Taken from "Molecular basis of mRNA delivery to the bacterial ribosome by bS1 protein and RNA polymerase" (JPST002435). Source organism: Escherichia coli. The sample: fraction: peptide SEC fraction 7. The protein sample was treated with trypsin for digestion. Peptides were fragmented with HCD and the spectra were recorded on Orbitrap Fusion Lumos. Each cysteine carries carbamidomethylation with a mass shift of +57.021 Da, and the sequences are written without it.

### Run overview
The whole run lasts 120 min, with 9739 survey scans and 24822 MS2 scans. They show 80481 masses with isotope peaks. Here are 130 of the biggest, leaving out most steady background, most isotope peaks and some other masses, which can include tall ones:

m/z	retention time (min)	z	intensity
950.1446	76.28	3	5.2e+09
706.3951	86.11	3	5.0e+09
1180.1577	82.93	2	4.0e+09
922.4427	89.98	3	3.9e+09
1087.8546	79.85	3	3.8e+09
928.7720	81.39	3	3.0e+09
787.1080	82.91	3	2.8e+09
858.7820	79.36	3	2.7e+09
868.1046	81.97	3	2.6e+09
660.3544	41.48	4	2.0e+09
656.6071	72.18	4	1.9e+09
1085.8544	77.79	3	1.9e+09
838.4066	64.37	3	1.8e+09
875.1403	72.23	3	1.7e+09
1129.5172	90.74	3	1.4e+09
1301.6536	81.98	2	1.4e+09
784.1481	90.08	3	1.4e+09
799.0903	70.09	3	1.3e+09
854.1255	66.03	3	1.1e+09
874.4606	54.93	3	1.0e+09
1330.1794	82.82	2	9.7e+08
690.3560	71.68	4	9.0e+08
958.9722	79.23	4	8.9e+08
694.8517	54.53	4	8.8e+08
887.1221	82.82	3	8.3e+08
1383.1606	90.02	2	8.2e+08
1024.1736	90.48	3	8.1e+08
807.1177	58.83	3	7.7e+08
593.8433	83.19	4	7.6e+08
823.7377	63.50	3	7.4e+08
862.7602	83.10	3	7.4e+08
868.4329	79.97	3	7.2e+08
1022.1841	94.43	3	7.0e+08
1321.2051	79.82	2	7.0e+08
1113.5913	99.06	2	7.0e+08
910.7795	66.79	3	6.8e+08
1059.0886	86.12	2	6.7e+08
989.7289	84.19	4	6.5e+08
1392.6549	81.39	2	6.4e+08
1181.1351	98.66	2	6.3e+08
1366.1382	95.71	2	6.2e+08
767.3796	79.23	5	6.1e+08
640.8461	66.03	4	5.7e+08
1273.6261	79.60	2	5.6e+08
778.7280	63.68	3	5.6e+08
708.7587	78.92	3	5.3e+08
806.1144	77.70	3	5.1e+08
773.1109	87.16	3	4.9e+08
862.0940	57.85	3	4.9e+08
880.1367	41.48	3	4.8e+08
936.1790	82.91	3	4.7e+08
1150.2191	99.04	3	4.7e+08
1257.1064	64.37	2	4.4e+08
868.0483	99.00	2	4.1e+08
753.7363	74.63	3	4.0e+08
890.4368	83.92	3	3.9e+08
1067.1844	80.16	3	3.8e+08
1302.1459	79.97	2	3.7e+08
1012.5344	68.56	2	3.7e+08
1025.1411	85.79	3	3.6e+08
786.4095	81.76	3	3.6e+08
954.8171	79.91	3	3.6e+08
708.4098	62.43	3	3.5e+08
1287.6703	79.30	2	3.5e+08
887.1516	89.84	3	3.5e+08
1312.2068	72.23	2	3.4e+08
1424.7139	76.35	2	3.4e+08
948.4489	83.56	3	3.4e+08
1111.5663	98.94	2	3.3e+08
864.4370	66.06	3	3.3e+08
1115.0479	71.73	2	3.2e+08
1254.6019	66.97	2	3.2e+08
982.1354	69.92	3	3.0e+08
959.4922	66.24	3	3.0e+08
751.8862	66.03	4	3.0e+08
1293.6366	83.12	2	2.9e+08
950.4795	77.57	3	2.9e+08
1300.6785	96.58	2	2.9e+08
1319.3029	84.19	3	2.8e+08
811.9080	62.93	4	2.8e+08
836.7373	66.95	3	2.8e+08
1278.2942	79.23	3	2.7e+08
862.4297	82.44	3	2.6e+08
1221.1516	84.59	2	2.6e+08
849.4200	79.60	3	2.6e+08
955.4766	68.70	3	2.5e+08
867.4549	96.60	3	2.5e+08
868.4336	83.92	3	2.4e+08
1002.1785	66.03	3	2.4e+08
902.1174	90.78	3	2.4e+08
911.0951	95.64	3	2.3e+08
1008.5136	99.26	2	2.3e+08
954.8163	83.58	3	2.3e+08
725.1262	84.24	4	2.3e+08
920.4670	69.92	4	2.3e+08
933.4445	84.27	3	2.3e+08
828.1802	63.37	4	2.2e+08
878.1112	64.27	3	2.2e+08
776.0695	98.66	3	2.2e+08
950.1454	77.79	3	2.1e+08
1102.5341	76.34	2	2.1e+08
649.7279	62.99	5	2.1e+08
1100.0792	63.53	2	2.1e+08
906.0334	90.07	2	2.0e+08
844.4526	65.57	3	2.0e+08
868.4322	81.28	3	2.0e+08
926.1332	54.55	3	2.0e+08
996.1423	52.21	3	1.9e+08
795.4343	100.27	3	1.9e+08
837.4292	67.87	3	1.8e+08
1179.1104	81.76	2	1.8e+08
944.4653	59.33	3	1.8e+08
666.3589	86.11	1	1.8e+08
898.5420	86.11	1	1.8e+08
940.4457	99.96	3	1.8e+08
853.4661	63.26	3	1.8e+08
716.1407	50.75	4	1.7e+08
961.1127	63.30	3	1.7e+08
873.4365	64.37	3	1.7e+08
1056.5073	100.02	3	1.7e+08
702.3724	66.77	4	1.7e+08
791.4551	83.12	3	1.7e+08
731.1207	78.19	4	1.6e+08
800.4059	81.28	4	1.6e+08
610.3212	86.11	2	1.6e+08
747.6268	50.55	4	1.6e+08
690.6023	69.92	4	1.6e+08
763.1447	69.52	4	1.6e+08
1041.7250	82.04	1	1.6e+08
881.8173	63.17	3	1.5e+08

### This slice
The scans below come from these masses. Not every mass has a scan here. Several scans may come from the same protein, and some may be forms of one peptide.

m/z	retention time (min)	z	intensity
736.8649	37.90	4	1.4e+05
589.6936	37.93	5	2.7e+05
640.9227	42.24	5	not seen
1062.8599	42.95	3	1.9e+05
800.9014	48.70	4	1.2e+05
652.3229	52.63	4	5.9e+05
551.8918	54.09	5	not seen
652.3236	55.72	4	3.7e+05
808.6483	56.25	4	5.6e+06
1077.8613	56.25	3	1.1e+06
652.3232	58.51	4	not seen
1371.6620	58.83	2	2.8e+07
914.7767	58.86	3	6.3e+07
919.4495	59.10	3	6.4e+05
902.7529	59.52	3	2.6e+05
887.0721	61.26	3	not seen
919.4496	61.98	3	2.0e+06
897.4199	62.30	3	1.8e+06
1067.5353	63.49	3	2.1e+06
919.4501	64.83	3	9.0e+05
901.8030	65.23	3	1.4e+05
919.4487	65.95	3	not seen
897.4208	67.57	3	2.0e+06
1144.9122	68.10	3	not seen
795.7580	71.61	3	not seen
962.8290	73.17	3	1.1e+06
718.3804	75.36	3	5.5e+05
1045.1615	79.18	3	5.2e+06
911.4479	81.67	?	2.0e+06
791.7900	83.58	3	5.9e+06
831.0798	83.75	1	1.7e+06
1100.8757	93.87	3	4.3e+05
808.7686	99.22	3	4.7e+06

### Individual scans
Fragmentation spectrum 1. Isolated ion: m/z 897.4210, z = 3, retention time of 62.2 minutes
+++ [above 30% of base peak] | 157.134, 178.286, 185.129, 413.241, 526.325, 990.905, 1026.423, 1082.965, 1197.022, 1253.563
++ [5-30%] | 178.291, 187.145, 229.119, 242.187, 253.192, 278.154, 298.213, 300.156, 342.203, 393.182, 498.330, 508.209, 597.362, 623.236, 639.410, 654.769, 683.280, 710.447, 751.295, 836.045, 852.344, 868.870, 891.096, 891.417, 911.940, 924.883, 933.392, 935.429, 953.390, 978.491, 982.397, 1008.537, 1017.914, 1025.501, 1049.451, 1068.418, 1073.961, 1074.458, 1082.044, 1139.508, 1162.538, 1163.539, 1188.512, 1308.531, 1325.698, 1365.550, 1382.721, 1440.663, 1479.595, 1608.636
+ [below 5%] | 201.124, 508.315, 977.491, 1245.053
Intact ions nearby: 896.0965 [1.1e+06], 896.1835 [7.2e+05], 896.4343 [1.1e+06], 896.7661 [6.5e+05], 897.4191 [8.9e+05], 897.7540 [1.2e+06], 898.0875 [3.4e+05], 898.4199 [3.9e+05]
Peak identities: a2 157.134; b2 185.129; int LD-CO 201.124; int LD 229.119; y2 278.154; b3 298.213; int LAD 300.156; int LLD 342.203; y3 393.182; b4 413.241; a5 498.330; y4 508.209; b5-H2O 508.315; b5 526.325; y5 623.236; b6 639.410; y11^2 654.769; y12^2 683.280; b7 710.447; y6 751.295; y22^3 836.045; y7 852.344; y15^2 868.870; p-H2O^3 891.417; y16-NH3^2 924.883; y16^2 933.392; y8 953.390; y17-NH3^2 982.397; y17^2 990.905; y18-NH3^2 1017.914; b19-H2O^2 1025.501; y18^2 1026.423; y9 1068.418; y19-H2O^2 1073.961; y19-NH3^2 1074.458; y19^2 1082.965; y20^2 1139.508; y21-NH3^2 1188.512; y21^2 1197.022; y22-NH3^2 1245.053; y22^2 1253.563; y11 1308.531; b12 1325.698; y12 1365.550; b13 1382.721; y13 1479.595; y14 1608.636
What it could be:
#1 ALLDILADEKENGPE[Methyl]DTTQDDDMK	0.85

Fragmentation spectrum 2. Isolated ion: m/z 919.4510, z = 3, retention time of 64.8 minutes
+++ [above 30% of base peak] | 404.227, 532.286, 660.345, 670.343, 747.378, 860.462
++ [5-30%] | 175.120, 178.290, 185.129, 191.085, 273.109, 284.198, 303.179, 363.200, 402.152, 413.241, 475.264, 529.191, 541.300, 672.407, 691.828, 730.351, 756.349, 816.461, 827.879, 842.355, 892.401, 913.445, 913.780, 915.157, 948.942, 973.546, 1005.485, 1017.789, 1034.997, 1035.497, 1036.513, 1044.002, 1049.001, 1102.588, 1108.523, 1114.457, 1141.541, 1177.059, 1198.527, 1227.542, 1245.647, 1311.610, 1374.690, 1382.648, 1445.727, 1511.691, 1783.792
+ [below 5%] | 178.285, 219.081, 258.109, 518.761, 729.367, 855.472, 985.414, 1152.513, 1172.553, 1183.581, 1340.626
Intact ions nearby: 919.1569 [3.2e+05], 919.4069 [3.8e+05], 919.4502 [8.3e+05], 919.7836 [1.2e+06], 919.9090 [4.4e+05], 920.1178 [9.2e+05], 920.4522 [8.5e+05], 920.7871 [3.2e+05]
Peak identities: y1 175.120; b2 185.129; int EQ 258.109; int EE[Methyl] 273.109; b3 284.198; y2 303.179; int EE[Methyl]E 402.152; y3 404.227; b4 413.241; y4 475.264; int PSDND 529.191; y5 532.286; b5 541.300; y6 660.345; b6 670.343; y7-H2O 729.367; y7-NH3 730.351; y7 747.378; y8 860.462; p-H2O^3 913.445; p-NH3^3 913.780; y9 973.546; y19-H2O^2 1034.997; y19-NH3^2 1035.497; y19^2 1044.002; y10 1102.588; y20^2 1108.523; y21^2 1172.553; b11 1198.527; y11 1245.647; b12 1311.610; y12 1374.690; b13 1382.648; y13 1445.727; b14 1511.691; b16 1783.792
What it could be:
#1 ALVEQEPSDNDLAEE[Methyl]ELLSQGATQR	0.90

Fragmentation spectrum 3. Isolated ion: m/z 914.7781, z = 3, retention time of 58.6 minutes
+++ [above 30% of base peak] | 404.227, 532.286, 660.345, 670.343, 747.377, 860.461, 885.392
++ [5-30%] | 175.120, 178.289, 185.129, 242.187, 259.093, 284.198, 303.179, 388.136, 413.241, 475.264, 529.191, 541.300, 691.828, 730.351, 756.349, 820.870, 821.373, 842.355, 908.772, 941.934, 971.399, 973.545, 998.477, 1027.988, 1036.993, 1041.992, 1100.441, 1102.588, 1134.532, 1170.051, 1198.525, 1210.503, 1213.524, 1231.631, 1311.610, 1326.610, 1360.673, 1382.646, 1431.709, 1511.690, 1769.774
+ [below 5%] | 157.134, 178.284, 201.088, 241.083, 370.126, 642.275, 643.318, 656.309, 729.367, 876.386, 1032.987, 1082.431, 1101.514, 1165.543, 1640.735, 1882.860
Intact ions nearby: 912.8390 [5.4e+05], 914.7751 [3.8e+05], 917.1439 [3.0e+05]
Against scan 2, this peptide measures about 14.02 Da lighter. The peaks in common include scan 2's y3, y4, y5, y6, y7, y8, y9 and y10. Shifted by that mass, divided by the ion's charge: scan 2's b16 to 1769.774, y11 to 1231.631, y12 to 1360.673, y13 to 1431.709, y19^2 to 1036.993.
Peak identities: a2 157.134; y1 175.120; b2 185.129; int AE 201.088; int EE-H2O 241.083; int EE 259.093; b3 284.198; y2 303.179; int EEE-H2O 370.126; int EEE 388.136; y3 404.227; b4 413.241; y4 475.264; int PSDND 529.191; y5 532.286; b5 541.300; int PSDNDL 642.275; y6-NH3 643.318; y6 660.345; b6 670.343; y7-H2O 729.367; y7-NH3 730.351; y7 747.377; y8 860.461; p-H2O^3 908.772; y9 973.545; y19-H2O^2 1027.988; y19^2 1036.993; y20^2 1101.514; y10 1102.588; y21^2 1165.543; b11 1198.525; y11 1231.631; b12 1311.610; y12 1360.673; b13 1382.646; y13 1431.709; b14 1511.690; b15 1640.735; b16 1769.774; b17 1882.860
What it could be:
#1 ALVEQEPSDNDLAEEELLSQGATQR	0.99

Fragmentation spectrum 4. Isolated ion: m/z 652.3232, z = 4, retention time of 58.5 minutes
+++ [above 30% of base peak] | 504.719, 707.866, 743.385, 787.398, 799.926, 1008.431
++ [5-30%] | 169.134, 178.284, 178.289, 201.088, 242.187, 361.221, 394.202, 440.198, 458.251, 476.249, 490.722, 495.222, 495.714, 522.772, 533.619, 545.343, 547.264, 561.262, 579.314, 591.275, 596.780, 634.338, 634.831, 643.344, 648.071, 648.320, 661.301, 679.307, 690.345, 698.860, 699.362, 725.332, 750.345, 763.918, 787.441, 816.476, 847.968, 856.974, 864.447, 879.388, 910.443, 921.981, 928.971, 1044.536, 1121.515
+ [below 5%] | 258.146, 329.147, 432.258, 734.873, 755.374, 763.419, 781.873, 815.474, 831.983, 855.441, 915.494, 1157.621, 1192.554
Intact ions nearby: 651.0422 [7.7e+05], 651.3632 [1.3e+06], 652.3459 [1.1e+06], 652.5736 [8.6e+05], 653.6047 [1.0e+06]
Peak identities: none made
What it could be: not identified

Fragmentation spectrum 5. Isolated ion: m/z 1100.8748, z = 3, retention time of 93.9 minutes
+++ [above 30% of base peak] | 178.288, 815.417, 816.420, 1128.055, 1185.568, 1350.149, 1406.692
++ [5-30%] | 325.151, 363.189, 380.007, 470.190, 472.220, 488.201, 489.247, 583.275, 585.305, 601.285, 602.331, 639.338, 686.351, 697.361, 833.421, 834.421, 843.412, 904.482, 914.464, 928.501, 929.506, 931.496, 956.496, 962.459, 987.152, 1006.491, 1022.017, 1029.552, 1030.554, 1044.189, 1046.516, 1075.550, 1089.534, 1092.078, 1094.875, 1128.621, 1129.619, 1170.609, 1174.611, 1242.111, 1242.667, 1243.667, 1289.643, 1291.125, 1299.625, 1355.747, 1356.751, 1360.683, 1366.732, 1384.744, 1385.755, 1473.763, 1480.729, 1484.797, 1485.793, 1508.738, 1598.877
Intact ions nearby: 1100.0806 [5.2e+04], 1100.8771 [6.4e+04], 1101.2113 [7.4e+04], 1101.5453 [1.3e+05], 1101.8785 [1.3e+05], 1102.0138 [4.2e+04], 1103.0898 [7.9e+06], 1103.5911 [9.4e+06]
Peak identities: b4-NH3 325.151; y3 363.189; b5-NH3 472.220; b5 489.247; b6-NH3 585.305; b6 602.331; y5 639.338; b7-NH3 686.351; y7 833.421; y7 iso1 834.421; b9-NH3 914.464; b9 931.496; y8 962.459; y18^2 1022.017; b10 1046.516; y9 1075.550; p-H2O^3 1094.875; y20^2 1128.055; y10 1174.611; y21^2 1185.568; y22^2 1242.111; y11 1289.643; y23-NH3^2 1291.125; y23^2 1299.625; y24^2 1350.149; y12 1360.683; y25^2 1406.692; y13 1473.763; y27^2 1508.738
What it could be:
#1 GNLGFLTDLDPDNAQQQLADVLEGHYISEK	0.98

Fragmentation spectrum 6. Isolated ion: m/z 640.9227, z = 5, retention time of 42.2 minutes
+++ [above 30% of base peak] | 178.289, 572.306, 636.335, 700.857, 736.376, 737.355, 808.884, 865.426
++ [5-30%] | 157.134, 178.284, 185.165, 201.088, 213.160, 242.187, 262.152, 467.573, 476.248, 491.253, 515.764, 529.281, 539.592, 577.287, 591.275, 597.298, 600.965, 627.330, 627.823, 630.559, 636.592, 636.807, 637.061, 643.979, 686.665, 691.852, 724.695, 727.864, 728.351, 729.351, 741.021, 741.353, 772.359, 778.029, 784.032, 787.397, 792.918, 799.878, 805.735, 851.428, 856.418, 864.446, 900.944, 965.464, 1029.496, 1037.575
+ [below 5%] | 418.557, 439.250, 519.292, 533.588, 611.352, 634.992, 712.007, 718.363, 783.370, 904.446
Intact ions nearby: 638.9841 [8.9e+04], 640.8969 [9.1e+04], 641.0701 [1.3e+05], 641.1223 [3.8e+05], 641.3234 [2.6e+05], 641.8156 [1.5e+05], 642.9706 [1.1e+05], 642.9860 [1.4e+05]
Peak identities: int AE 201.088; int KL 242.187; y2 262.152; y12^3 467.573; y4 476.248; y13^3 491.253; y9^2 515.764; b14^3 539.592; y10^2 572.306; b15^3 577.287; y5 591.275; b16^3 600.965; y11-H2O^2 627.330; y11-NH3^2 627.823; y11^2 636.335; b17^3 643.979; b18^3 686.665; y12-H2O^2 691.852; y12^2 700.857; y13-NH3^2 727.864; b13-H2O^2 728.351; y13^2 736.376; b13^2 737.355; y7 787.397; y14^2 792.918; b14-H2O^2 799.878; b14^2 808.884; b15-H2O^2 856.418; y15^2 864.446; b15^2 865.426; b16^2 900.944; b17^2 965.464; b18^2 1029.496
What it could be:
#1 ELSHKLDHEPSAEE[Methyl]IAEQLDKPVDDVSR	0.35

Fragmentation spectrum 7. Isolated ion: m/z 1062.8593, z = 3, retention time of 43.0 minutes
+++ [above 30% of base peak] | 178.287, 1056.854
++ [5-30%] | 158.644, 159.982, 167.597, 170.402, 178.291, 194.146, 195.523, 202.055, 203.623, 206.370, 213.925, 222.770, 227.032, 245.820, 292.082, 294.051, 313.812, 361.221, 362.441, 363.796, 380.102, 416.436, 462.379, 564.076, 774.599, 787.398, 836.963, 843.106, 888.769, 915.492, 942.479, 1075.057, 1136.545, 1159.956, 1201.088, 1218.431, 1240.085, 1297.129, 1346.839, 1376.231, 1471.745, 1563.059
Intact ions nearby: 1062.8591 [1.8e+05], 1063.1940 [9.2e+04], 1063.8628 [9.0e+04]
Peak identities: y3 361.221; y7 787.398; y8 915.492; b8-H2O 942.479; p-H2O^3 1056.854; b20^2 1136.545; y22^2 1240.085; y13 1471.745
What it could be:
#1 ELSHKLDHEPSAEEIAEQLDKPVDDVSR	0.60

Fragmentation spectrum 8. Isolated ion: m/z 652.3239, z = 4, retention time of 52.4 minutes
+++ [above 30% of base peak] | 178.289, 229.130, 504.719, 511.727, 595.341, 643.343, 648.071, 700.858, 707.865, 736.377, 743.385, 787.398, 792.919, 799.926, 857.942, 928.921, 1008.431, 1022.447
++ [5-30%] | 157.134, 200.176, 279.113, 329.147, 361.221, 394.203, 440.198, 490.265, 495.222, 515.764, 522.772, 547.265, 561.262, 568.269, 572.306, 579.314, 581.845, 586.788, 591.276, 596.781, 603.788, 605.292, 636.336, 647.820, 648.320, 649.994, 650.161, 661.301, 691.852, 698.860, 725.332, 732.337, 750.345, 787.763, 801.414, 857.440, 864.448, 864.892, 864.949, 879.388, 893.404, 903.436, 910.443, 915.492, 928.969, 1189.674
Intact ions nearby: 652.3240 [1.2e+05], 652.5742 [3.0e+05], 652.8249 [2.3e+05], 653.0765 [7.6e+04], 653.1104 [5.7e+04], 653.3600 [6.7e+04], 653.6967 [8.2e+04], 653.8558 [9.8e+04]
Peak identities: int AEQ 329.147; y3 361.221; y7^2 394.203; b8^2 440.198; b4 495.222; b9^2 504.719; y9^2 522.772; b10^2 561.262; y10^2 579.314; y5 591.276; b11^2 596.781; y11^2 643.343; p-H2O^4 647.820; p-NH3^4 648.071; p-NH3^4 iso1 648.320; b12^2 661.301; y12-H2O^2 698.860; y12^2 707.865; b13^2 725.332; b7-H2O 732.337; y13^2 743.385; b7 750.345; y7 787.398; y14^2 799.926; y15^2 864.448; y15^2 iso1 864.949; b8 879.388; b16^2 910.443; y8 915.492; y16^2 928.969; b9 1008.431
What it could be:
#1 LDHEPSAEEIAEQLD[Methyl]KPVDDVSR	0.45
#2 LDHEPSAEE[Methyl]IAEQLDKPVDDVSR	0.15
#3 LDHEPSAEEIAE[Methyl]QLDKPVDDVSR	0.15
#4 LDHEPSAEEIAEQLDKPVDD[Methyl]VSR	0.05
The peaks do not settle the modification site.

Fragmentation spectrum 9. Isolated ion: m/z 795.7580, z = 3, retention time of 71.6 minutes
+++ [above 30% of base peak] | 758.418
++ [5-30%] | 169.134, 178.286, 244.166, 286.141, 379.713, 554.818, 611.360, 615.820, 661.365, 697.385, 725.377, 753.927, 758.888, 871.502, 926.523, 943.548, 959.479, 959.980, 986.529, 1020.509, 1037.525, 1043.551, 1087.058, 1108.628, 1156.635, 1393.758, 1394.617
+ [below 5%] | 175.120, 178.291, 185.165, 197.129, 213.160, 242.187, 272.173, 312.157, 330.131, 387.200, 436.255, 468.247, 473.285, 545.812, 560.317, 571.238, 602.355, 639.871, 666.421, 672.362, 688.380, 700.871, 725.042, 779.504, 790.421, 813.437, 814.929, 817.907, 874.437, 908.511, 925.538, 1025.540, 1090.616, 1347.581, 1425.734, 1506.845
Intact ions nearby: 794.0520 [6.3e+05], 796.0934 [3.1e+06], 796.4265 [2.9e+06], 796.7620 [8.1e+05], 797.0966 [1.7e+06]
Peak identities: y1 175.120; a2 185.165; b2 213.160; y3 387.200; y21^3 725.042; y18^2 959.479; y18^2 iso1 959.980; y20^2 1037.525; y21^2 1087.058
What it could be:
#1 LVVGVGNIYASESLFAAGIHPDR	0.60

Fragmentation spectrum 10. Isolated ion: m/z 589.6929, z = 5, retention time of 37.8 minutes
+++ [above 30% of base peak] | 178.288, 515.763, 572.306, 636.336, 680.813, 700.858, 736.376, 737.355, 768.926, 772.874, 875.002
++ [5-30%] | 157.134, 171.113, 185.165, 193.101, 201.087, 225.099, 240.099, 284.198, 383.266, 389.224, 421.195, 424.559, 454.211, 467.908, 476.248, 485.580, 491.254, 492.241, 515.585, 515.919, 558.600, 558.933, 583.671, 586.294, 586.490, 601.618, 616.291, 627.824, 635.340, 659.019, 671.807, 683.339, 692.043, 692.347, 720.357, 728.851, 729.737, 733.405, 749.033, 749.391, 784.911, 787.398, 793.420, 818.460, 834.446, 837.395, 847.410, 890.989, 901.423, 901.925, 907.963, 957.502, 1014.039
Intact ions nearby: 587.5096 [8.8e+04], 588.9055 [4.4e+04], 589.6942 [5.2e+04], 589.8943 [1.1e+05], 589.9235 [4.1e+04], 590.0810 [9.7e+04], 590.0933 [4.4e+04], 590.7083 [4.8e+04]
Peak identities: int AE 201.087; b2 225.099; y11^3 424.559; b12^3 454.211; y4 476.248; y13^3 491.254; b14^3 515.585; y9^2 515.763; b14^3 iso1 515.919; b15^3 558.600; b15^3 iso1 558.933; y10^2 572.306; p-NH3^5 586.294; p-NH3^5 iso1 586.490; b11^2 616.291; y11-NH3^2 627.824; y11^2 636.336; b12-H2O^2 671.807; b12^2 680.813; y12-NH3^2 692.347; y12^2 700.858; y13^2 736.376; b13^2 737.355; b14^2 772.874; y7 787.398; b15^2 837.395; b7 847.410; b16^2 901.423; b16^2 iso1 901.925
What it could be:
#1 SHKLDHEPSAEEIAEQLDKPVDDVSR	0.90

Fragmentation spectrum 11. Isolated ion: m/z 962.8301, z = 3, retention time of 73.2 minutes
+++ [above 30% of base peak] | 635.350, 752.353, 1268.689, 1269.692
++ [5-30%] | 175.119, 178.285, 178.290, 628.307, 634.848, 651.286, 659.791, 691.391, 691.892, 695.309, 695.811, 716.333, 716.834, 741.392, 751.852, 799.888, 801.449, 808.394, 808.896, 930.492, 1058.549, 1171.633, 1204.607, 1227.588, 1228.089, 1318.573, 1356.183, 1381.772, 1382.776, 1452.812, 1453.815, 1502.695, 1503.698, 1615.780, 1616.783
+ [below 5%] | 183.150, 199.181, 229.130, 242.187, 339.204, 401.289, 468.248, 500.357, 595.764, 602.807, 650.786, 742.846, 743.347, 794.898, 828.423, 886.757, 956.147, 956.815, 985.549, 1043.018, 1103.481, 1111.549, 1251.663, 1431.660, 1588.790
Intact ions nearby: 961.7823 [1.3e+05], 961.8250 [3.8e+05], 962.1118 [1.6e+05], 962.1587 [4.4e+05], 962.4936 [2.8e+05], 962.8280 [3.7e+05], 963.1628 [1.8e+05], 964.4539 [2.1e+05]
Peak identities: y1 175.119; int PIQ 339.204; y3 401.289; int PIQE 468.248; y4 500.357; b10^2 595.764; b5 628.307; y11^2 634.848; y11^2 iso1 635.350; b11-H2O^2 650.786; b11-H2O^2 iso1 651.286; b11^2 659.791; y12^2 691.391; y12^2 iso1 691.892; b12^2 716.333; b12^2 iso1 716.834; b6 741.392; b13-H2O^2 742.846; b13-H2O^2 iso1 743.347; b13^2 751.852; b13^2 iso1 752.353; y7 801.449; b14^2 808.394; b14^2 iso1 808.896; b7 828.423; y8 930.492; p-NH3^3 956.147; y9 1058.549; b9 1103.481; y10 1171.633; y11-NH3 1251.663; y11 1268.689; y11 iso1 1269.692; b11 1318.573; y12 1381.772; y12 iso1 1382.776; b12 1431.660; y13 1452.812; y13 iso1 1453.815; b13 1502.695; b13 iso1 1503.698; b14 1615.780; b14 iso1 1616.783
What it could be:
#1 RNDLEISCDSQIALPIQEGEDVLIR selected as M+3	0.99

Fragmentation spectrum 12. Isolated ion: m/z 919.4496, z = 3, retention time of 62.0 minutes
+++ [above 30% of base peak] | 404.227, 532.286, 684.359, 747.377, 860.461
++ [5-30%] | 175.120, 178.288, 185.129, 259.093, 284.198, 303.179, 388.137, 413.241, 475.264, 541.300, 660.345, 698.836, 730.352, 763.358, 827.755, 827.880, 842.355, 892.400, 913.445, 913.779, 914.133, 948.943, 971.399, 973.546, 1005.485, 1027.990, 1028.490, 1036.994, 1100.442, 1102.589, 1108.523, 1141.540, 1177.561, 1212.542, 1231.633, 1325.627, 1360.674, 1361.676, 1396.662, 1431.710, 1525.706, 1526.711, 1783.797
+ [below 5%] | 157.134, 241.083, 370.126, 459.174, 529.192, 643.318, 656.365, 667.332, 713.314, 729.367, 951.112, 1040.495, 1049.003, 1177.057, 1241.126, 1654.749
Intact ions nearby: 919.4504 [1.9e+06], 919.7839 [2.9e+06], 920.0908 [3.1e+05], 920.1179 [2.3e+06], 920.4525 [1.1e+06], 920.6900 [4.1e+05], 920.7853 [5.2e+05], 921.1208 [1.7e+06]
Same precursor as scan 2, but 3 min earlier. A modification may sit on another residue here, which would move the fragments between the two sites. Shared peaks include that scan's y4, y5, y6, y7, y8, y9, y10 and y20^2.
Peak identities: a2 157.134; y1 175.120; b2 185.129; int EE-H2O 241.083; int EE 259.093; b3 284.198; y2 303.179; int EEE-H2O 370.126; int EEE 388.137; y3 404.227; b4 413.241; int AEEE 459.174; y4 475.264; int PSDND 529.192; y5 532.286; b5 541.300; y6-NH3 643.318; a6 656.365; y6 660.345; b6-NH3 667.332; b6 684.359; y7-H2O 729.367; y7-NH3 730.352; y7 747.377; y8 860.461; p-H2O^3 913.445; p-NH3^3 913.779; y9 973.546; y19-H2O^2 1027.990; y19-NH3^2 1028.490; y19^2 1036.994; y10 1102.589; y20^2 1108.523; b11 1212.542; y11 1231.633; b12 1325.627; y12 1360.674; y12 iso1 1361.676; b13 1396.662; y13 1431.710; b14 1525.706; b14 iso1 1526.711; b15 1654.749; b16 1783.797
What it could be:
#1 ALVEQE[Methyl]PSDNDLAEEELLSQGATQR	0.90

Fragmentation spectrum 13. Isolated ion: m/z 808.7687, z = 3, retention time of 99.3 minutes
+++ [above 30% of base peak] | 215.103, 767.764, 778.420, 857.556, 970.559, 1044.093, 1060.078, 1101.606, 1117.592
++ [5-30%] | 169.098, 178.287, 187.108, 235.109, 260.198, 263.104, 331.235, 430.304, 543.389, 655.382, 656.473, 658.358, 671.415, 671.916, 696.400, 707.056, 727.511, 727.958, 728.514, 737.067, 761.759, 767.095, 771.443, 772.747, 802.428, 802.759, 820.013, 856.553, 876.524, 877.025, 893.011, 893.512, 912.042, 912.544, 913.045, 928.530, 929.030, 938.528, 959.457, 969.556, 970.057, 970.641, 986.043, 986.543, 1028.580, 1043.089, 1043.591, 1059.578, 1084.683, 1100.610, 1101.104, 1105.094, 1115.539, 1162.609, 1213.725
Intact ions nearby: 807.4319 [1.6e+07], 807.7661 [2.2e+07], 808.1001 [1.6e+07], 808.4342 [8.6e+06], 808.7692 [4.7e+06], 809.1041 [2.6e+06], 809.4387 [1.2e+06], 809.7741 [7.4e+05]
Peak identities: y12^2 655.382; y5 658.358; y13-NH3^2 696.400; y6 771.443; p-H2O^3 802.759; b9 959.457; y9 1028.580; b11 1115.539
What it could be:
#1 SGELPVDNFGVPLAGSLIPWIDK	0.60

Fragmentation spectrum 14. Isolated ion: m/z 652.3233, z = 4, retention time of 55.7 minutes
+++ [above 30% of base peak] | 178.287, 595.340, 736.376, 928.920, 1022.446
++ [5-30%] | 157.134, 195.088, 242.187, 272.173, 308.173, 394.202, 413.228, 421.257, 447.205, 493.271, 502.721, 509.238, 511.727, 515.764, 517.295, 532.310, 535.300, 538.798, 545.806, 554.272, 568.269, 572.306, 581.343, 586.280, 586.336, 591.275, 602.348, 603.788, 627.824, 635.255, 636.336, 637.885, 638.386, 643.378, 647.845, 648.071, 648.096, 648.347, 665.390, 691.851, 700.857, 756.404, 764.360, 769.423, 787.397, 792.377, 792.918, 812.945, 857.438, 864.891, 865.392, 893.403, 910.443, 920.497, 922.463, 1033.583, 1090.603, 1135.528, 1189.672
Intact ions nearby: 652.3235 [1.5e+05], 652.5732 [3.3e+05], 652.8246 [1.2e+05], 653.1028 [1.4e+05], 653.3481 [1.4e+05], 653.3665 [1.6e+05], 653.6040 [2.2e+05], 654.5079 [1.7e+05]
Against scan 10, this peptide measures about 338.16 Da lighter. Recurring here: that scan's y7, y9^2, y10^2, y11^2, y12^2 and y13^2. Moved by the same mass, divided by the ion's charge: scan 10's b7 to 509.238 (b4 here), b11^2 to 447.205 (b8^2 here), b12^2 to 511.727 (b9^2 here), b13^2 to 568.269 (b10^2 here), b14^2 to 603.788 (b11^2 here).
Peak identities: y7^2 394.202; b8^2 447.205; b9-H2O^2 502.721; b4 509.238; b9^2 511.727; y9^2 515.764; b10^2 568.269; y10^2 572.306; y5 591.275; b11^2 603.788; y11-NH3^2 627.824; y11^2 636.336; p-NH3^4 648.071; y12-H2O^2 691.851; y12^2 700.857; y13^2 736.376; b7 764.360; y7 787.397; y14^2 792.918; y15^2 857.438; b8 893.403; b16^2 910.443; b9 1022.446; b10 1135.528
What it could be:
#1 LDHE[Methyl]PSAEEIAEQLDKPVDDVSR	0.60
#2 LD[Methyl]HEPSAEEIAEQLDKPVDDVSR	0.25
The peaks do not settle the modification site.

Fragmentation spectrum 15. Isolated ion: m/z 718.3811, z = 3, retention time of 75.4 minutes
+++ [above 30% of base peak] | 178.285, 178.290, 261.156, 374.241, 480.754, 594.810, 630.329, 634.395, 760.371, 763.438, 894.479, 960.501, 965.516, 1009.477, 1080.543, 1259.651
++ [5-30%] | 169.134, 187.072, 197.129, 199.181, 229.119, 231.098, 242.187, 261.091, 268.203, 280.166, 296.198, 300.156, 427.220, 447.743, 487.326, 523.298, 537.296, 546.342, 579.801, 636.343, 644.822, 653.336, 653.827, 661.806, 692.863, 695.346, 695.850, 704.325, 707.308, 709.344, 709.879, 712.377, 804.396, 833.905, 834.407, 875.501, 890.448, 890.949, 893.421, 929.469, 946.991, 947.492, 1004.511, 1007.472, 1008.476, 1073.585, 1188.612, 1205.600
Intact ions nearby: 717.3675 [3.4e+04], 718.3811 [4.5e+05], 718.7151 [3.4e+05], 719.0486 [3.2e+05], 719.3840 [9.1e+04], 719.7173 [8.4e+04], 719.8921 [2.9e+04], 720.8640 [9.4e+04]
Peak identities: none made
What it could be: unassigned

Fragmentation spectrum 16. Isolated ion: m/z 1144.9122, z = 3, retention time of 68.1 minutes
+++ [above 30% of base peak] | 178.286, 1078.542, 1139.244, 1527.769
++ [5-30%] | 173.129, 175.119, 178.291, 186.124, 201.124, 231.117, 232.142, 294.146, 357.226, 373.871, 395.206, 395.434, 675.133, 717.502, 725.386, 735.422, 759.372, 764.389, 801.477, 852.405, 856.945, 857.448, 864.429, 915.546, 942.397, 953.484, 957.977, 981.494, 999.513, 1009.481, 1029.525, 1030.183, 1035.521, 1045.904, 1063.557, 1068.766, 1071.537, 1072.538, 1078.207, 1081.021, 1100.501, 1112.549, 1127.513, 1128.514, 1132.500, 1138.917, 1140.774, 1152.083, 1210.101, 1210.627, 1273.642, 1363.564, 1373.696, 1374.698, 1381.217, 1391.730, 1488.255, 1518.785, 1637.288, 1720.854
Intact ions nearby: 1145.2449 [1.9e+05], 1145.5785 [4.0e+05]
Peak identities: a2 173.129; y1 175.119; int GK 186.124; b2 201.124; y2 232.142; y3 395.206; y6 735.422; y13^2 764.389; y15^2 856.945; y15^2 iso1 857.448; b18^2 953.484; y17^2 957.977; y9 1063.557; y29^3 1078.207; y19^2 1078.542; p-H2O^3 1138.917; p-NH3^3 1139.244; y20^2 1152.083; y10 1210.627; y22^2 1273.642; y11 1373.696; y11 iso1 1374.698; y27^2 1488.255; b14 1518.785; y13 1527.769; b16 1720.854
What it could be:
#1 SIEQGGTTLKDFLQSDGKPGYFAQELQVYGR	0.99

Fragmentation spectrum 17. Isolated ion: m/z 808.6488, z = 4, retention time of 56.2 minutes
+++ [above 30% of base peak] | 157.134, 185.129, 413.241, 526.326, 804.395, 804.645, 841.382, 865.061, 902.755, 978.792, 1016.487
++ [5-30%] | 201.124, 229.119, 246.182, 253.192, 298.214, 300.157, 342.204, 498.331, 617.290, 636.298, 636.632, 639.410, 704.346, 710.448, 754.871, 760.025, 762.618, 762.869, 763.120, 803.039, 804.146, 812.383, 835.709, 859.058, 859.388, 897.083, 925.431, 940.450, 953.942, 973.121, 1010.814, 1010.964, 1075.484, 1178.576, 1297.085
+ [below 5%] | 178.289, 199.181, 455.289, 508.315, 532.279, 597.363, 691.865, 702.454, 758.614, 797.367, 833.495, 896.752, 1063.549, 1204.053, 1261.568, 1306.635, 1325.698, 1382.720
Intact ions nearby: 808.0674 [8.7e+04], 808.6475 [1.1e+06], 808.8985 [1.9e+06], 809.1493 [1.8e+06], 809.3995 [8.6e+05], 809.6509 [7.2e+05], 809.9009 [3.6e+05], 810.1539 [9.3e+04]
Compared with scan 1, this peptide measures about 541.32 Da heavier. Recurring here: that scan's b2, b3, b4, b5, b6, b7, b12 and b13. Moved by the same mass, divided by the ion's charge: that scan's y11^2 to 925.431 (y16^2 here), y12^2 to 953.942 (y17^2 here), y16^2 to 1204.053 (y21^2 here), y17^2 to 1261.568 (y22^2 here), y18^2 to 1297.085 (y23^2 here).
Peak identities: a2 157.134; b2 185.129; int SI 201.124; int LD 229.119; y2 246.182; b3 298.214; int LAD 300.157; int LLD 342.204; b4 413.241; int LLDI 455.289; a5 498.331; b5-H2O 508.315; b5 526.326; y9^2 532.279; y16^3 617.290; y17^3 636.298; y17^3 iso1 636.632; b6 639.410; b13^2 691.865; y6 702.454; y12^2 704.346; b7 710.448; y13^2 754.871; y20^3 760.025; y27^4 762.618; y27^4 iso1 762.869; y27^4 iso2 763.120; y21^3 803.039; p-H2O^4 804.146; p-NH3^4 804.395; p-NH3^4 iso1 804.645; y14^2 812.383; y7 833.495; y22^3 841.382; y23^3 865.061; y24^3 902.755; y16^2 925.431; y25^3 940.450; y17^2 953.942; y26^3 978.792; y18^2 1010.964; y27^3 1016.487; y9 1063.549; y19^2 1075.484; y10 1178.576; y21^2 1204.053; y22^2 1261.568; y23^2 1297.085; y11 1306.635; b12 1325.698; b13 1382.720
What it could be:
#1 ALLDILADEKENGPEDTTQDDDMKQSIVK	0.99

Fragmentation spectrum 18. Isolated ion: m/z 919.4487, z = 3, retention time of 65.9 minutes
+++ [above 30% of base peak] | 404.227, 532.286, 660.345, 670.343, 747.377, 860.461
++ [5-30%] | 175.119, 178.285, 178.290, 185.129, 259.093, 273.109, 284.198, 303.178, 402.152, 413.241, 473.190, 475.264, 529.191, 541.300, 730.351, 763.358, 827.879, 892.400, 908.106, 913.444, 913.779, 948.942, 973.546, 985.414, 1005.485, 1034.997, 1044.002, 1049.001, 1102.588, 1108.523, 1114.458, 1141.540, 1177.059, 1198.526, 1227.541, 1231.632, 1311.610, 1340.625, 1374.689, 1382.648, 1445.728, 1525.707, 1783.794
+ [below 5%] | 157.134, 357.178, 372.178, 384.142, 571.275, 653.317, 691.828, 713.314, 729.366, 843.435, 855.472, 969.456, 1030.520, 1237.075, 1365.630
The same precursor as scan 12, but 4 min later. A modification may sit on another residue here, which would move the fragments between the two sites. The peaks in common include that scan's y5, y6, y7, y8, y9, y10, y11 and y20^2.
Peak identities: a2 157.134; y1 175.119; b2 185.129; int EE 259.093; int E[Methyl]E 273.109; b3 284.198; y2 303.178; int VEQ 357.178; int EEL 372.178; int E[Methyl]EE-H2O 384.142; int E[Methyl]EE 402.152; y3 404.227; b4 413.241; int AE[Methyl]EE 473.190; y4 475.264; int PSDND 529.191; y5 532.286; b5 541.300; b6-NH3 653.317; y6 660.345; b6 670.343; y7-H2O 729.366; y7-NH3 730.351; y7 747.377; y8-NH3 843.435; y8 860.461; p-H2O^3 913.444; p-NH3^3 913.779; b9 969.456; y9 973.546; y19-H2O^2 1034.997; y19^2 1044.002; y10 1102.588; y20^2 1108.523; b11 1198.526; y11 1231.632; y22^2 1237.075; b12 1311.610; b13-NH3 1365.630; y12 1374.689; b13 1382.648; y13 1445.728; b14 1525.707; b16 1783.794
What it could be:
#1 ALVEQEPSDNDLAE[Methyl]EELLSQGATQR	0.90

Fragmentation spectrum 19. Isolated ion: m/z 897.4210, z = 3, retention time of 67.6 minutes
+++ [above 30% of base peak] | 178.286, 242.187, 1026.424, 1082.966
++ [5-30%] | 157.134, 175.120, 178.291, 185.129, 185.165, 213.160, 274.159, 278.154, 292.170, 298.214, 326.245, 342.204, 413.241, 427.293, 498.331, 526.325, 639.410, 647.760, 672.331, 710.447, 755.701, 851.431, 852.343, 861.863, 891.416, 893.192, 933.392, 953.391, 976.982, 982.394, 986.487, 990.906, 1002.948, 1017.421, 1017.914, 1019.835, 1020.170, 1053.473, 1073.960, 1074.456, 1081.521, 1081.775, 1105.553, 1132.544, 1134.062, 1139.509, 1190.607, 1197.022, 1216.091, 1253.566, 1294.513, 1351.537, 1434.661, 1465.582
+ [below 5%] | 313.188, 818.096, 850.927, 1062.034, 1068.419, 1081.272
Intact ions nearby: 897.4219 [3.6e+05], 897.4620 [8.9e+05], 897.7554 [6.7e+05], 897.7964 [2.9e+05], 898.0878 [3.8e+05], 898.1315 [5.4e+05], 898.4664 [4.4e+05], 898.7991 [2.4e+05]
The same precursor as scan 1, but 5 min later. A modification may sit on another residue here, which would move the fragments between the two sites. Recurring here: scan 1's y9, y16^2, y17^2, y18^2, y19^2, y20^2, y21^2 and y22^2.
Peak identities: a2 157.134; b2 185.129; y2 278.154; b3 298.214; int LLD 342.204; b4 413.241; a5 498.331; b5 526.325; b6 639.410; y11^2 647.760; b7 710.447; y7 852.343; y15^2 861.863; p-H2O^3 891.416; y16^2 933.392; y8 953.391; y17-NH3^2 982.394; y17^2 990.906; y18-H2O^2 1017.421; y18-NH3^2 1017.914; y18^2 1026.424; y9 1068.419; y19-H2O^2 1073.960; y19-NH3^2 1074.456; y19^2 1082.966; y20^2 1139.509; y21^2 1197.022; y22^2 1253.566; y11 1294.513; y12 1351.537; y13 1465.582
What it could be:
#1 ALLDILADE[Methyl]KENGPEDTTQDDDMK	0.75
#2 ALLDILADEKE[Methyl]NGPEDTTQDDDMK	0.10
The peaks do not settle the modification site.

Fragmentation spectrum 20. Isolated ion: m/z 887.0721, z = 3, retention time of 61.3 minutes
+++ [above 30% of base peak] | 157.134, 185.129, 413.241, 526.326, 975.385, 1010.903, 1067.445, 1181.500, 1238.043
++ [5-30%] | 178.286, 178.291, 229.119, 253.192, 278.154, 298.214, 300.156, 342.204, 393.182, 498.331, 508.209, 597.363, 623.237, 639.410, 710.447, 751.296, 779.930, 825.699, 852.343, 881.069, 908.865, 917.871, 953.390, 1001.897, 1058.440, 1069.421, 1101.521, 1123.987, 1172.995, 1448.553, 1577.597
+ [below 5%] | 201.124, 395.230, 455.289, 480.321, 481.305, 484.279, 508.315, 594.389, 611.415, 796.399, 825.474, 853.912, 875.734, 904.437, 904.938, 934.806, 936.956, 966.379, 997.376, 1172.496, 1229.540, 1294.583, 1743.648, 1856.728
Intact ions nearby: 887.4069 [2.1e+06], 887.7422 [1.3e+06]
Compared with scan 1, the neutral mass is about 31.05 Da lighter. Shared peaks include that scan's b7, y2, y3, y4, y5, y6, y7 and y8. Shifted by that mass, divided by the ion's charge: scan 1's y13 to 1448.553, y14 to 1577.597, y16^2 to 917.871, y17^2 to 975.385, y18^2 to 1010.903.
Peak identities: a2 157.134; b2 185.129; int LD-CO 201.124; int LD 229.119; y2 278.154; b3 298.214; int LAD 300.156; int LLD 342.204; y3 393.182; b4-H2O 395.230; b4 413.241; int LLDI 455.289; a5 498.331; y4 508.209; b5-H2O 508.315; b5 526.326; a6 611.415; y5 623.237; b6 639.410; b7 710.447; y6 751.296; b15^2 796.399; b8 825.474; y22^3 825.699; y7 852.343; b16^2 853.912; p-H2O^3 881.069; b17^2 904.437; b17^2 iso1 904.938; y16-H2O^2 908.865; y16^2 917.871; y8 953.390; y17-H2O^2 966.379; y17^2 975.385; y18-H2O^2 1001.897; y18^2 1010.903; y19-H2O^2 1058.440; y19^2 1067.445; y20^2 1123.987; y21-H2O^2 1172.496; y21-NH3^2 1172.995; y21^2 1181.500; y22-NH3^2 1229.540; y22^2 1238.043; y23^2 1294.583; y13 1448.553; y14 1577.597
What it could be:
#1 ALLDILADEKEN[Ammonia-loss]GPEDTTQDDDMK	0.70

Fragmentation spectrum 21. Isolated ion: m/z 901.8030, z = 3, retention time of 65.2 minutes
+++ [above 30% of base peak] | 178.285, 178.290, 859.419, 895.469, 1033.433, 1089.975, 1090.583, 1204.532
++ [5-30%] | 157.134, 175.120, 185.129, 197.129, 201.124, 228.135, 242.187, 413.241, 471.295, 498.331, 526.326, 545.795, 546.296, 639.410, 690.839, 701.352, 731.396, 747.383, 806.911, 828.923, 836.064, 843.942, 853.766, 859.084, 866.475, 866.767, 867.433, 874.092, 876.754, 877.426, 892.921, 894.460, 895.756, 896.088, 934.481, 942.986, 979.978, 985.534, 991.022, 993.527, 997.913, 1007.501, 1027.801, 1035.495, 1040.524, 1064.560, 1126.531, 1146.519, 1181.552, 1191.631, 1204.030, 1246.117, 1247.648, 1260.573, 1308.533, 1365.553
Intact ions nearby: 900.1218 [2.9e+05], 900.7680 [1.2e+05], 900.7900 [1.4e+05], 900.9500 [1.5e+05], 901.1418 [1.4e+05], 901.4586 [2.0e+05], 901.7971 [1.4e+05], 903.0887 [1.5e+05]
Peak identities: b2 228.135; int TLTP 413.241; y10^2 545.795; y10^2 iso1 546.296; b7 701.352; y7 731.396; y8-NH3 877.426; y8 894.460; p-H2O^3 895.469; y9 993.527; b10 1040.524; y10 1090.583; y11 1191.631
What it could be:
#1 VQGDLSTPELQETLTPVYPTTEGVK selected as M+1	0.90

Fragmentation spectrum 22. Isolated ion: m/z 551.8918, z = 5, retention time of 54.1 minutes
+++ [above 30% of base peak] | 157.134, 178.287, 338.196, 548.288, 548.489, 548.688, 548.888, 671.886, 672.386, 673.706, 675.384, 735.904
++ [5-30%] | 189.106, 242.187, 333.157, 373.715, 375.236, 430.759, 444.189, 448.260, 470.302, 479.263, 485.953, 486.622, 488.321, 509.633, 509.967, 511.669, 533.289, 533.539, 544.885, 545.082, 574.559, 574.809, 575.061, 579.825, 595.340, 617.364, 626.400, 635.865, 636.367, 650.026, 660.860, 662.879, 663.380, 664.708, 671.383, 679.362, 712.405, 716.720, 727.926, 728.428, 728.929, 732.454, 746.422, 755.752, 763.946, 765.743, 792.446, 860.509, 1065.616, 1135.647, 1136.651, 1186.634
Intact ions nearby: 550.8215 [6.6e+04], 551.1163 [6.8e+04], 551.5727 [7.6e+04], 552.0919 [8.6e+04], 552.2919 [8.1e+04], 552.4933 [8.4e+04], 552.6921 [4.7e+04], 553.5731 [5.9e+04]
Peak identities: b3 333.157; b4-NH3 444.189; p-H2O^5 548.288; p-NH3^5 548.489; p-NH3^5 iso1 548.688; p-NH3^5 iso2 548.888; y10^2 595.340; y16^3 650.026; y11^2 660.860; y17^3 673.706; y18^3 716.720; y6 732.454; y19^3 765.743
What it could be:
#1 QGFQFEAFRPQVMDVDKPLPHIR	0.90

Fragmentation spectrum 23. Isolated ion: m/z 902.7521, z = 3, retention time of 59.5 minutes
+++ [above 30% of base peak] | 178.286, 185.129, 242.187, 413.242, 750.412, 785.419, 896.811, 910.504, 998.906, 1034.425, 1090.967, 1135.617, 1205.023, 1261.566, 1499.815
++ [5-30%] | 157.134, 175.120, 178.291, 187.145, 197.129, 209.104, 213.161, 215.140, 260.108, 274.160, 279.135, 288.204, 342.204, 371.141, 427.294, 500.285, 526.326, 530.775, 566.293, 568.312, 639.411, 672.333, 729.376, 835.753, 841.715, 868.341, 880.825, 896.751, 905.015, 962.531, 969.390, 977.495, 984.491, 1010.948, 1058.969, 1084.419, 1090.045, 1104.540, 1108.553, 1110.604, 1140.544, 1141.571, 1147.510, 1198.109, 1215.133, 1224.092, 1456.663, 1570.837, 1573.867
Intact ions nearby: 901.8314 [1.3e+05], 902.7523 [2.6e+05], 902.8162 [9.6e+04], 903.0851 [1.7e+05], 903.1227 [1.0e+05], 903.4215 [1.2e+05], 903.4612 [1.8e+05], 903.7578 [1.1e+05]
Peak identities: a2 157.134; b2 185.129; int LLD 342.204; b4 413.242; b5 526.326; b6 639.411; y7 868.341; p-H2O^3 896.751; y8 969.390; y17^2 998.906; y18^2 1034.425; y19-CH4SO^2 1058.969; y9 1084.419; y19^2 1090.967; b21-H2O^2 1140.544; y20^2 1147.510; y21^2 1205.023; y22^2 1261.566
What it could be:
#1 ALLDILADEKENGPE[Methyl]DTTQDDDM[Oxidation]K	0.10
#2 ALLDILADE[Methyl]KENGPEDTTQDDDM[Oxidation]K	0.10
#3 ALLDILADEKE[Methyl]NGPEDTTQDDDM[Oxidation]K	0.10
The peaks do not settle the modification site.

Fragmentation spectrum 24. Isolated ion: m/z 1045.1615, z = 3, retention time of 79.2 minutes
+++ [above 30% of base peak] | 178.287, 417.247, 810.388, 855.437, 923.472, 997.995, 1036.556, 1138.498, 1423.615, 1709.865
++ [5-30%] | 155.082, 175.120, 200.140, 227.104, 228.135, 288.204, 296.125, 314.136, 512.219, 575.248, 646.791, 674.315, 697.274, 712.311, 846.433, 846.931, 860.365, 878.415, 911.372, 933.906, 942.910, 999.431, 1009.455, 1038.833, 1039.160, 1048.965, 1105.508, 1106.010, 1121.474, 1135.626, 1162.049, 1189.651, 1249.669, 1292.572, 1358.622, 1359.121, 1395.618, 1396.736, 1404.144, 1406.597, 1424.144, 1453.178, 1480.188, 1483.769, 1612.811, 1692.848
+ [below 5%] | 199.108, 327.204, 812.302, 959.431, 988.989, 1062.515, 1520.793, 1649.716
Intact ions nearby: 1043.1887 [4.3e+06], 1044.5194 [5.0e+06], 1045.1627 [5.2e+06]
Peak identities: y1 175.120; a2 200.140; b2 228.135; y2 288.204; p-H2O^3 1038.833; p-NH3^3 1039.160; y24^2 1453.178
What it could be:
#1 LNSFNDEMHAQLAECLKQVERDDTIR selected as M+1	0.30
#2 IGGVSLPPYDSLNLGAHCGDNPDHVEENR selected as M+1	0.15
The evidence is split between these peptides.

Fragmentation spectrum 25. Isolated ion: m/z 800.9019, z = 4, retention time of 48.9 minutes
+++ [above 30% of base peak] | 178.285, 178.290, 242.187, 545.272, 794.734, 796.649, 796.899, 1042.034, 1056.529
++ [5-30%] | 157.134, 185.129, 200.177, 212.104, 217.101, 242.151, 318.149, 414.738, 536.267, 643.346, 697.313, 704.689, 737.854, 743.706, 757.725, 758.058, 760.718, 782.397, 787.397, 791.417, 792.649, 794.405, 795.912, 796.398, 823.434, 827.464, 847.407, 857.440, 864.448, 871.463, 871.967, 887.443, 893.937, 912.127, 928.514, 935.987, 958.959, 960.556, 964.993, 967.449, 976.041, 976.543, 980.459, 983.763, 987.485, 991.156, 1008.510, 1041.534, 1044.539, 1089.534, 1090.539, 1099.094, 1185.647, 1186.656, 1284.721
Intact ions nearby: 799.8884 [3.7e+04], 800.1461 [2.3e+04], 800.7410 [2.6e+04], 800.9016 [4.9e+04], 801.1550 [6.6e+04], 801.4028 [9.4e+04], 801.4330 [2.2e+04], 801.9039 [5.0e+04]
Peak identities: none made
What it could be: no peptide assigned

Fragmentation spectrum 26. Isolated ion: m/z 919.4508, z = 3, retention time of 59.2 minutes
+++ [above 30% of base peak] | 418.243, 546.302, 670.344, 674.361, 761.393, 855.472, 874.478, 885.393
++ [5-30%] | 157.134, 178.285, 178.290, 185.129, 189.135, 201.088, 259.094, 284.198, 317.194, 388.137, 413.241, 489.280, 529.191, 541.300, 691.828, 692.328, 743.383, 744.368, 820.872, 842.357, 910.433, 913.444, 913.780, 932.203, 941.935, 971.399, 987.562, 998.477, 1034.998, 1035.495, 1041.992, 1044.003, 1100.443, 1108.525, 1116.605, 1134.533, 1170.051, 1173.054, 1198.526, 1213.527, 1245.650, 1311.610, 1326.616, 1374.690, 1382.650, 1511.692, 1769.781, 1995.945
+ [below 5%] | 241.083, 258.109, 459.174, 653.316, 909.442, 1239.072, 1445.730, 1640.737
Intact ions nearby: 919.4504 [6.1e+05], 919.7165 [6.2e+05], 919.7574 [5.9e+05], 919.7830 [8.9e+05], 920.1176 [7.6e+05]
The same precursor as scan 2, but 6 min earlier. A modification may sit on another residue here, which would move the fragments between the two sites. Shared peaks include that scan's b12, b13, b14, y11, y12, y13, y19^2 and y20^2.
Peak identities: a2 157.134; b2 185.129; y1 189.135; int AE 201.088; int EE-H2O 241.083; int EQ 258.109; int EE 259.094; b3 284.198; y2 317.194; int EEE 388.137; b4 413.241; y3 418.243; int AEEE 459.174; y4 489.280; int PSDND 529.191; b5 541.300; y5 546.302; b6-NH3 653.316; b6 670.344; y6 674.361; y7-H2O 743.383; y7-NH3 744.368; y7 761.393; y8 874.478; p-H2O^3 913.444; p-NH3^3 913.780; y9 987.562; y19-H2O^2 1034.998; y19-NH3^2 1035.495; y19^2 1044.003; y20^2 1108.525; y10 1116.605; b11 1198.526; y11 1245.650; b12 1311.610; y12 1374.690; b13 1382.650; y13 1445.730; b14 1511.692; b15 1640.737; b16 1769.781; b18 1995.945
What it could be:
#1 ALVEQEPSDNDLAEEELLSQGATQR[Methyl]	0.90

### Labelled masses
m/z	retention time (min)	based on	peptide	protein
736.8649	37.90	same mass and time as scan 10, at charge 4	SHKLDHEPSAEEIAEQLDKPVDDVSR	rpoS
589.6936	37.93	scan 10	SHKLDHEPSAEEIAEQLDKPVDDVSR	rpoS
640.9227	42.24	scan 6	ELSHKLDHEPSAEE[Methyl]IAEQLDKPVDDVSR (only a guess)	rpoS, if the peptide is right
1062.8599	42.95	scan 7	ELSHKLDHEPSAEEIAEQLDKPVDDVSR (uncertain)	rpoS, if the peptide is right
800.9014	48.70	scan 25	unknown	-
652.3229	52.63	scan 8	LDHEPSAEEIAEQLD[Methyl]KPVDDVSR (only a guess)	rpoS, if the peptide is right
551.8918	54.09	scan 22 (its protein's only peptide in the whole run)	QGFQFEAFRPQVMDVDKPLPHIR	ycjX (rests on one peptide)
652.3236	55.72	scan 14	LDHE[Methyl]PSAEEIAEQLDKPVDDVSR (site uncertain)	rpoS
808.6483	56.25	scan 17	ALLDILADEKENGPEDTTQDDDMKQSIVK	rpoS
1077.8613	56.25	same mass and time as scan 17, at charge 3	ALLDILADEKENGPEDTTQDDDMKQSIVK	rpoS
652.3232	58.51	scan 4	unknown	-
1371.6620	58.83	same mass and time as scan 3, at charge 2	ALVEQEPSDNDLAEEELLSQGATQR	rpoS
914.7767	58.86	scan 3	ALVEQEPSDNDLAEEELLSQGATQR	rpoS
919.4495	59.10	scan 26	ALVEQEPSDNDLAEEELLSQGATQR[Methyl]	rpoS
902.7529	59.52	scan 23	ALLDILADEKENGPE[Methyl]DTTQDDDM[Oxidation]K (only a guess)	rpoS, if the peptide is right
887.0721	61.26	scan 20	ALLDILADEKEN[Ammonia-loss]GPEDTTQDDDMK (uncertain)	rpoS, if the peptide is right
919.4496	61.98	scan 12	ALVEQE[Methyl]PSDNDLAEEELLSQGATQR	rpoS
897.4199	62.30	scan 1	ALLDILADEKENGPE[Methyl]DTTQDDDMK	rpoS
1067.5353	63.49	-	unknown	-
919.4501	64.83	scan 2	ALVEQEPSDNDLAEE[Methyl]ELLSQGATQR	rpoS
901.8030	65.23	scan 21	VQGDLSTPELQETLTPVYPTTEGVK selected as M+1	recG
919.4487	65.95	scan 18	ALVEQEPSDNDLAE[Methyl]EELLSQGATQR	rpoS
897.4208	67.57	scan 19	ALLDILADE[Methyl]KENGPEDTTQDDDMK (site uncertain)	rpoS
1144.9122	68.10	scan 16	SIEQGGTTLKDFLQSDGKPGYFAQELQVYGR	mutM
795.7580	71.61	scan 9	LVVGVGNIYASESLFAAGIHPDR (uncertain)	mutM, if the peptide is right
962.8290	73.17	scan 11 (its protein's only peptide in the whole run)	RNDLEISCDSQIALPIQEGEDVLIR selected as M+3	nadK (rests on one peptide)
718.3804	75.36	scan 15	unknown	-
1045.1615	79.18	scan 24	LNSFNDEMHAQLAECLKQVERDDTIR selected as M+1 (only a guess)	-
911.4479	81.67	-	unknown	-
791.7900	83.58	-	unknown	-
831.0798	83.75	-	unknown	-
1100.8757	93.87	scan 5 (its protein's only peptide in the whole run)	GNLGFLTDLDPDNAQQQLADVLEGHYISEK	nadK (rests on one peptide)
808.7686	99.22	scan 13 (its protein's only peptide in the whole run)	SGELPVDNFGVPLAGSLIPWIDK (uncertain)	asd, if the peptide is right (rests on one peptide)

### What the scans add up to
- Scans 1, 2, 3, 10, 12, 14, 17, 18, 19 and 26: 5 peptides of RNA polymerase sigma factor RpoS (rpoS, P13445). These scans cover residues 29-53, 186-211 and 233-261 of its 330 residues. Scans 6, 7, 8, 20 and 23 may belong here too.
- Scans 5 and 11: 2 peptides of NAD kinase (nadK, P58057). These scans cover residues 96-125 and 237-261 of its 292 residues.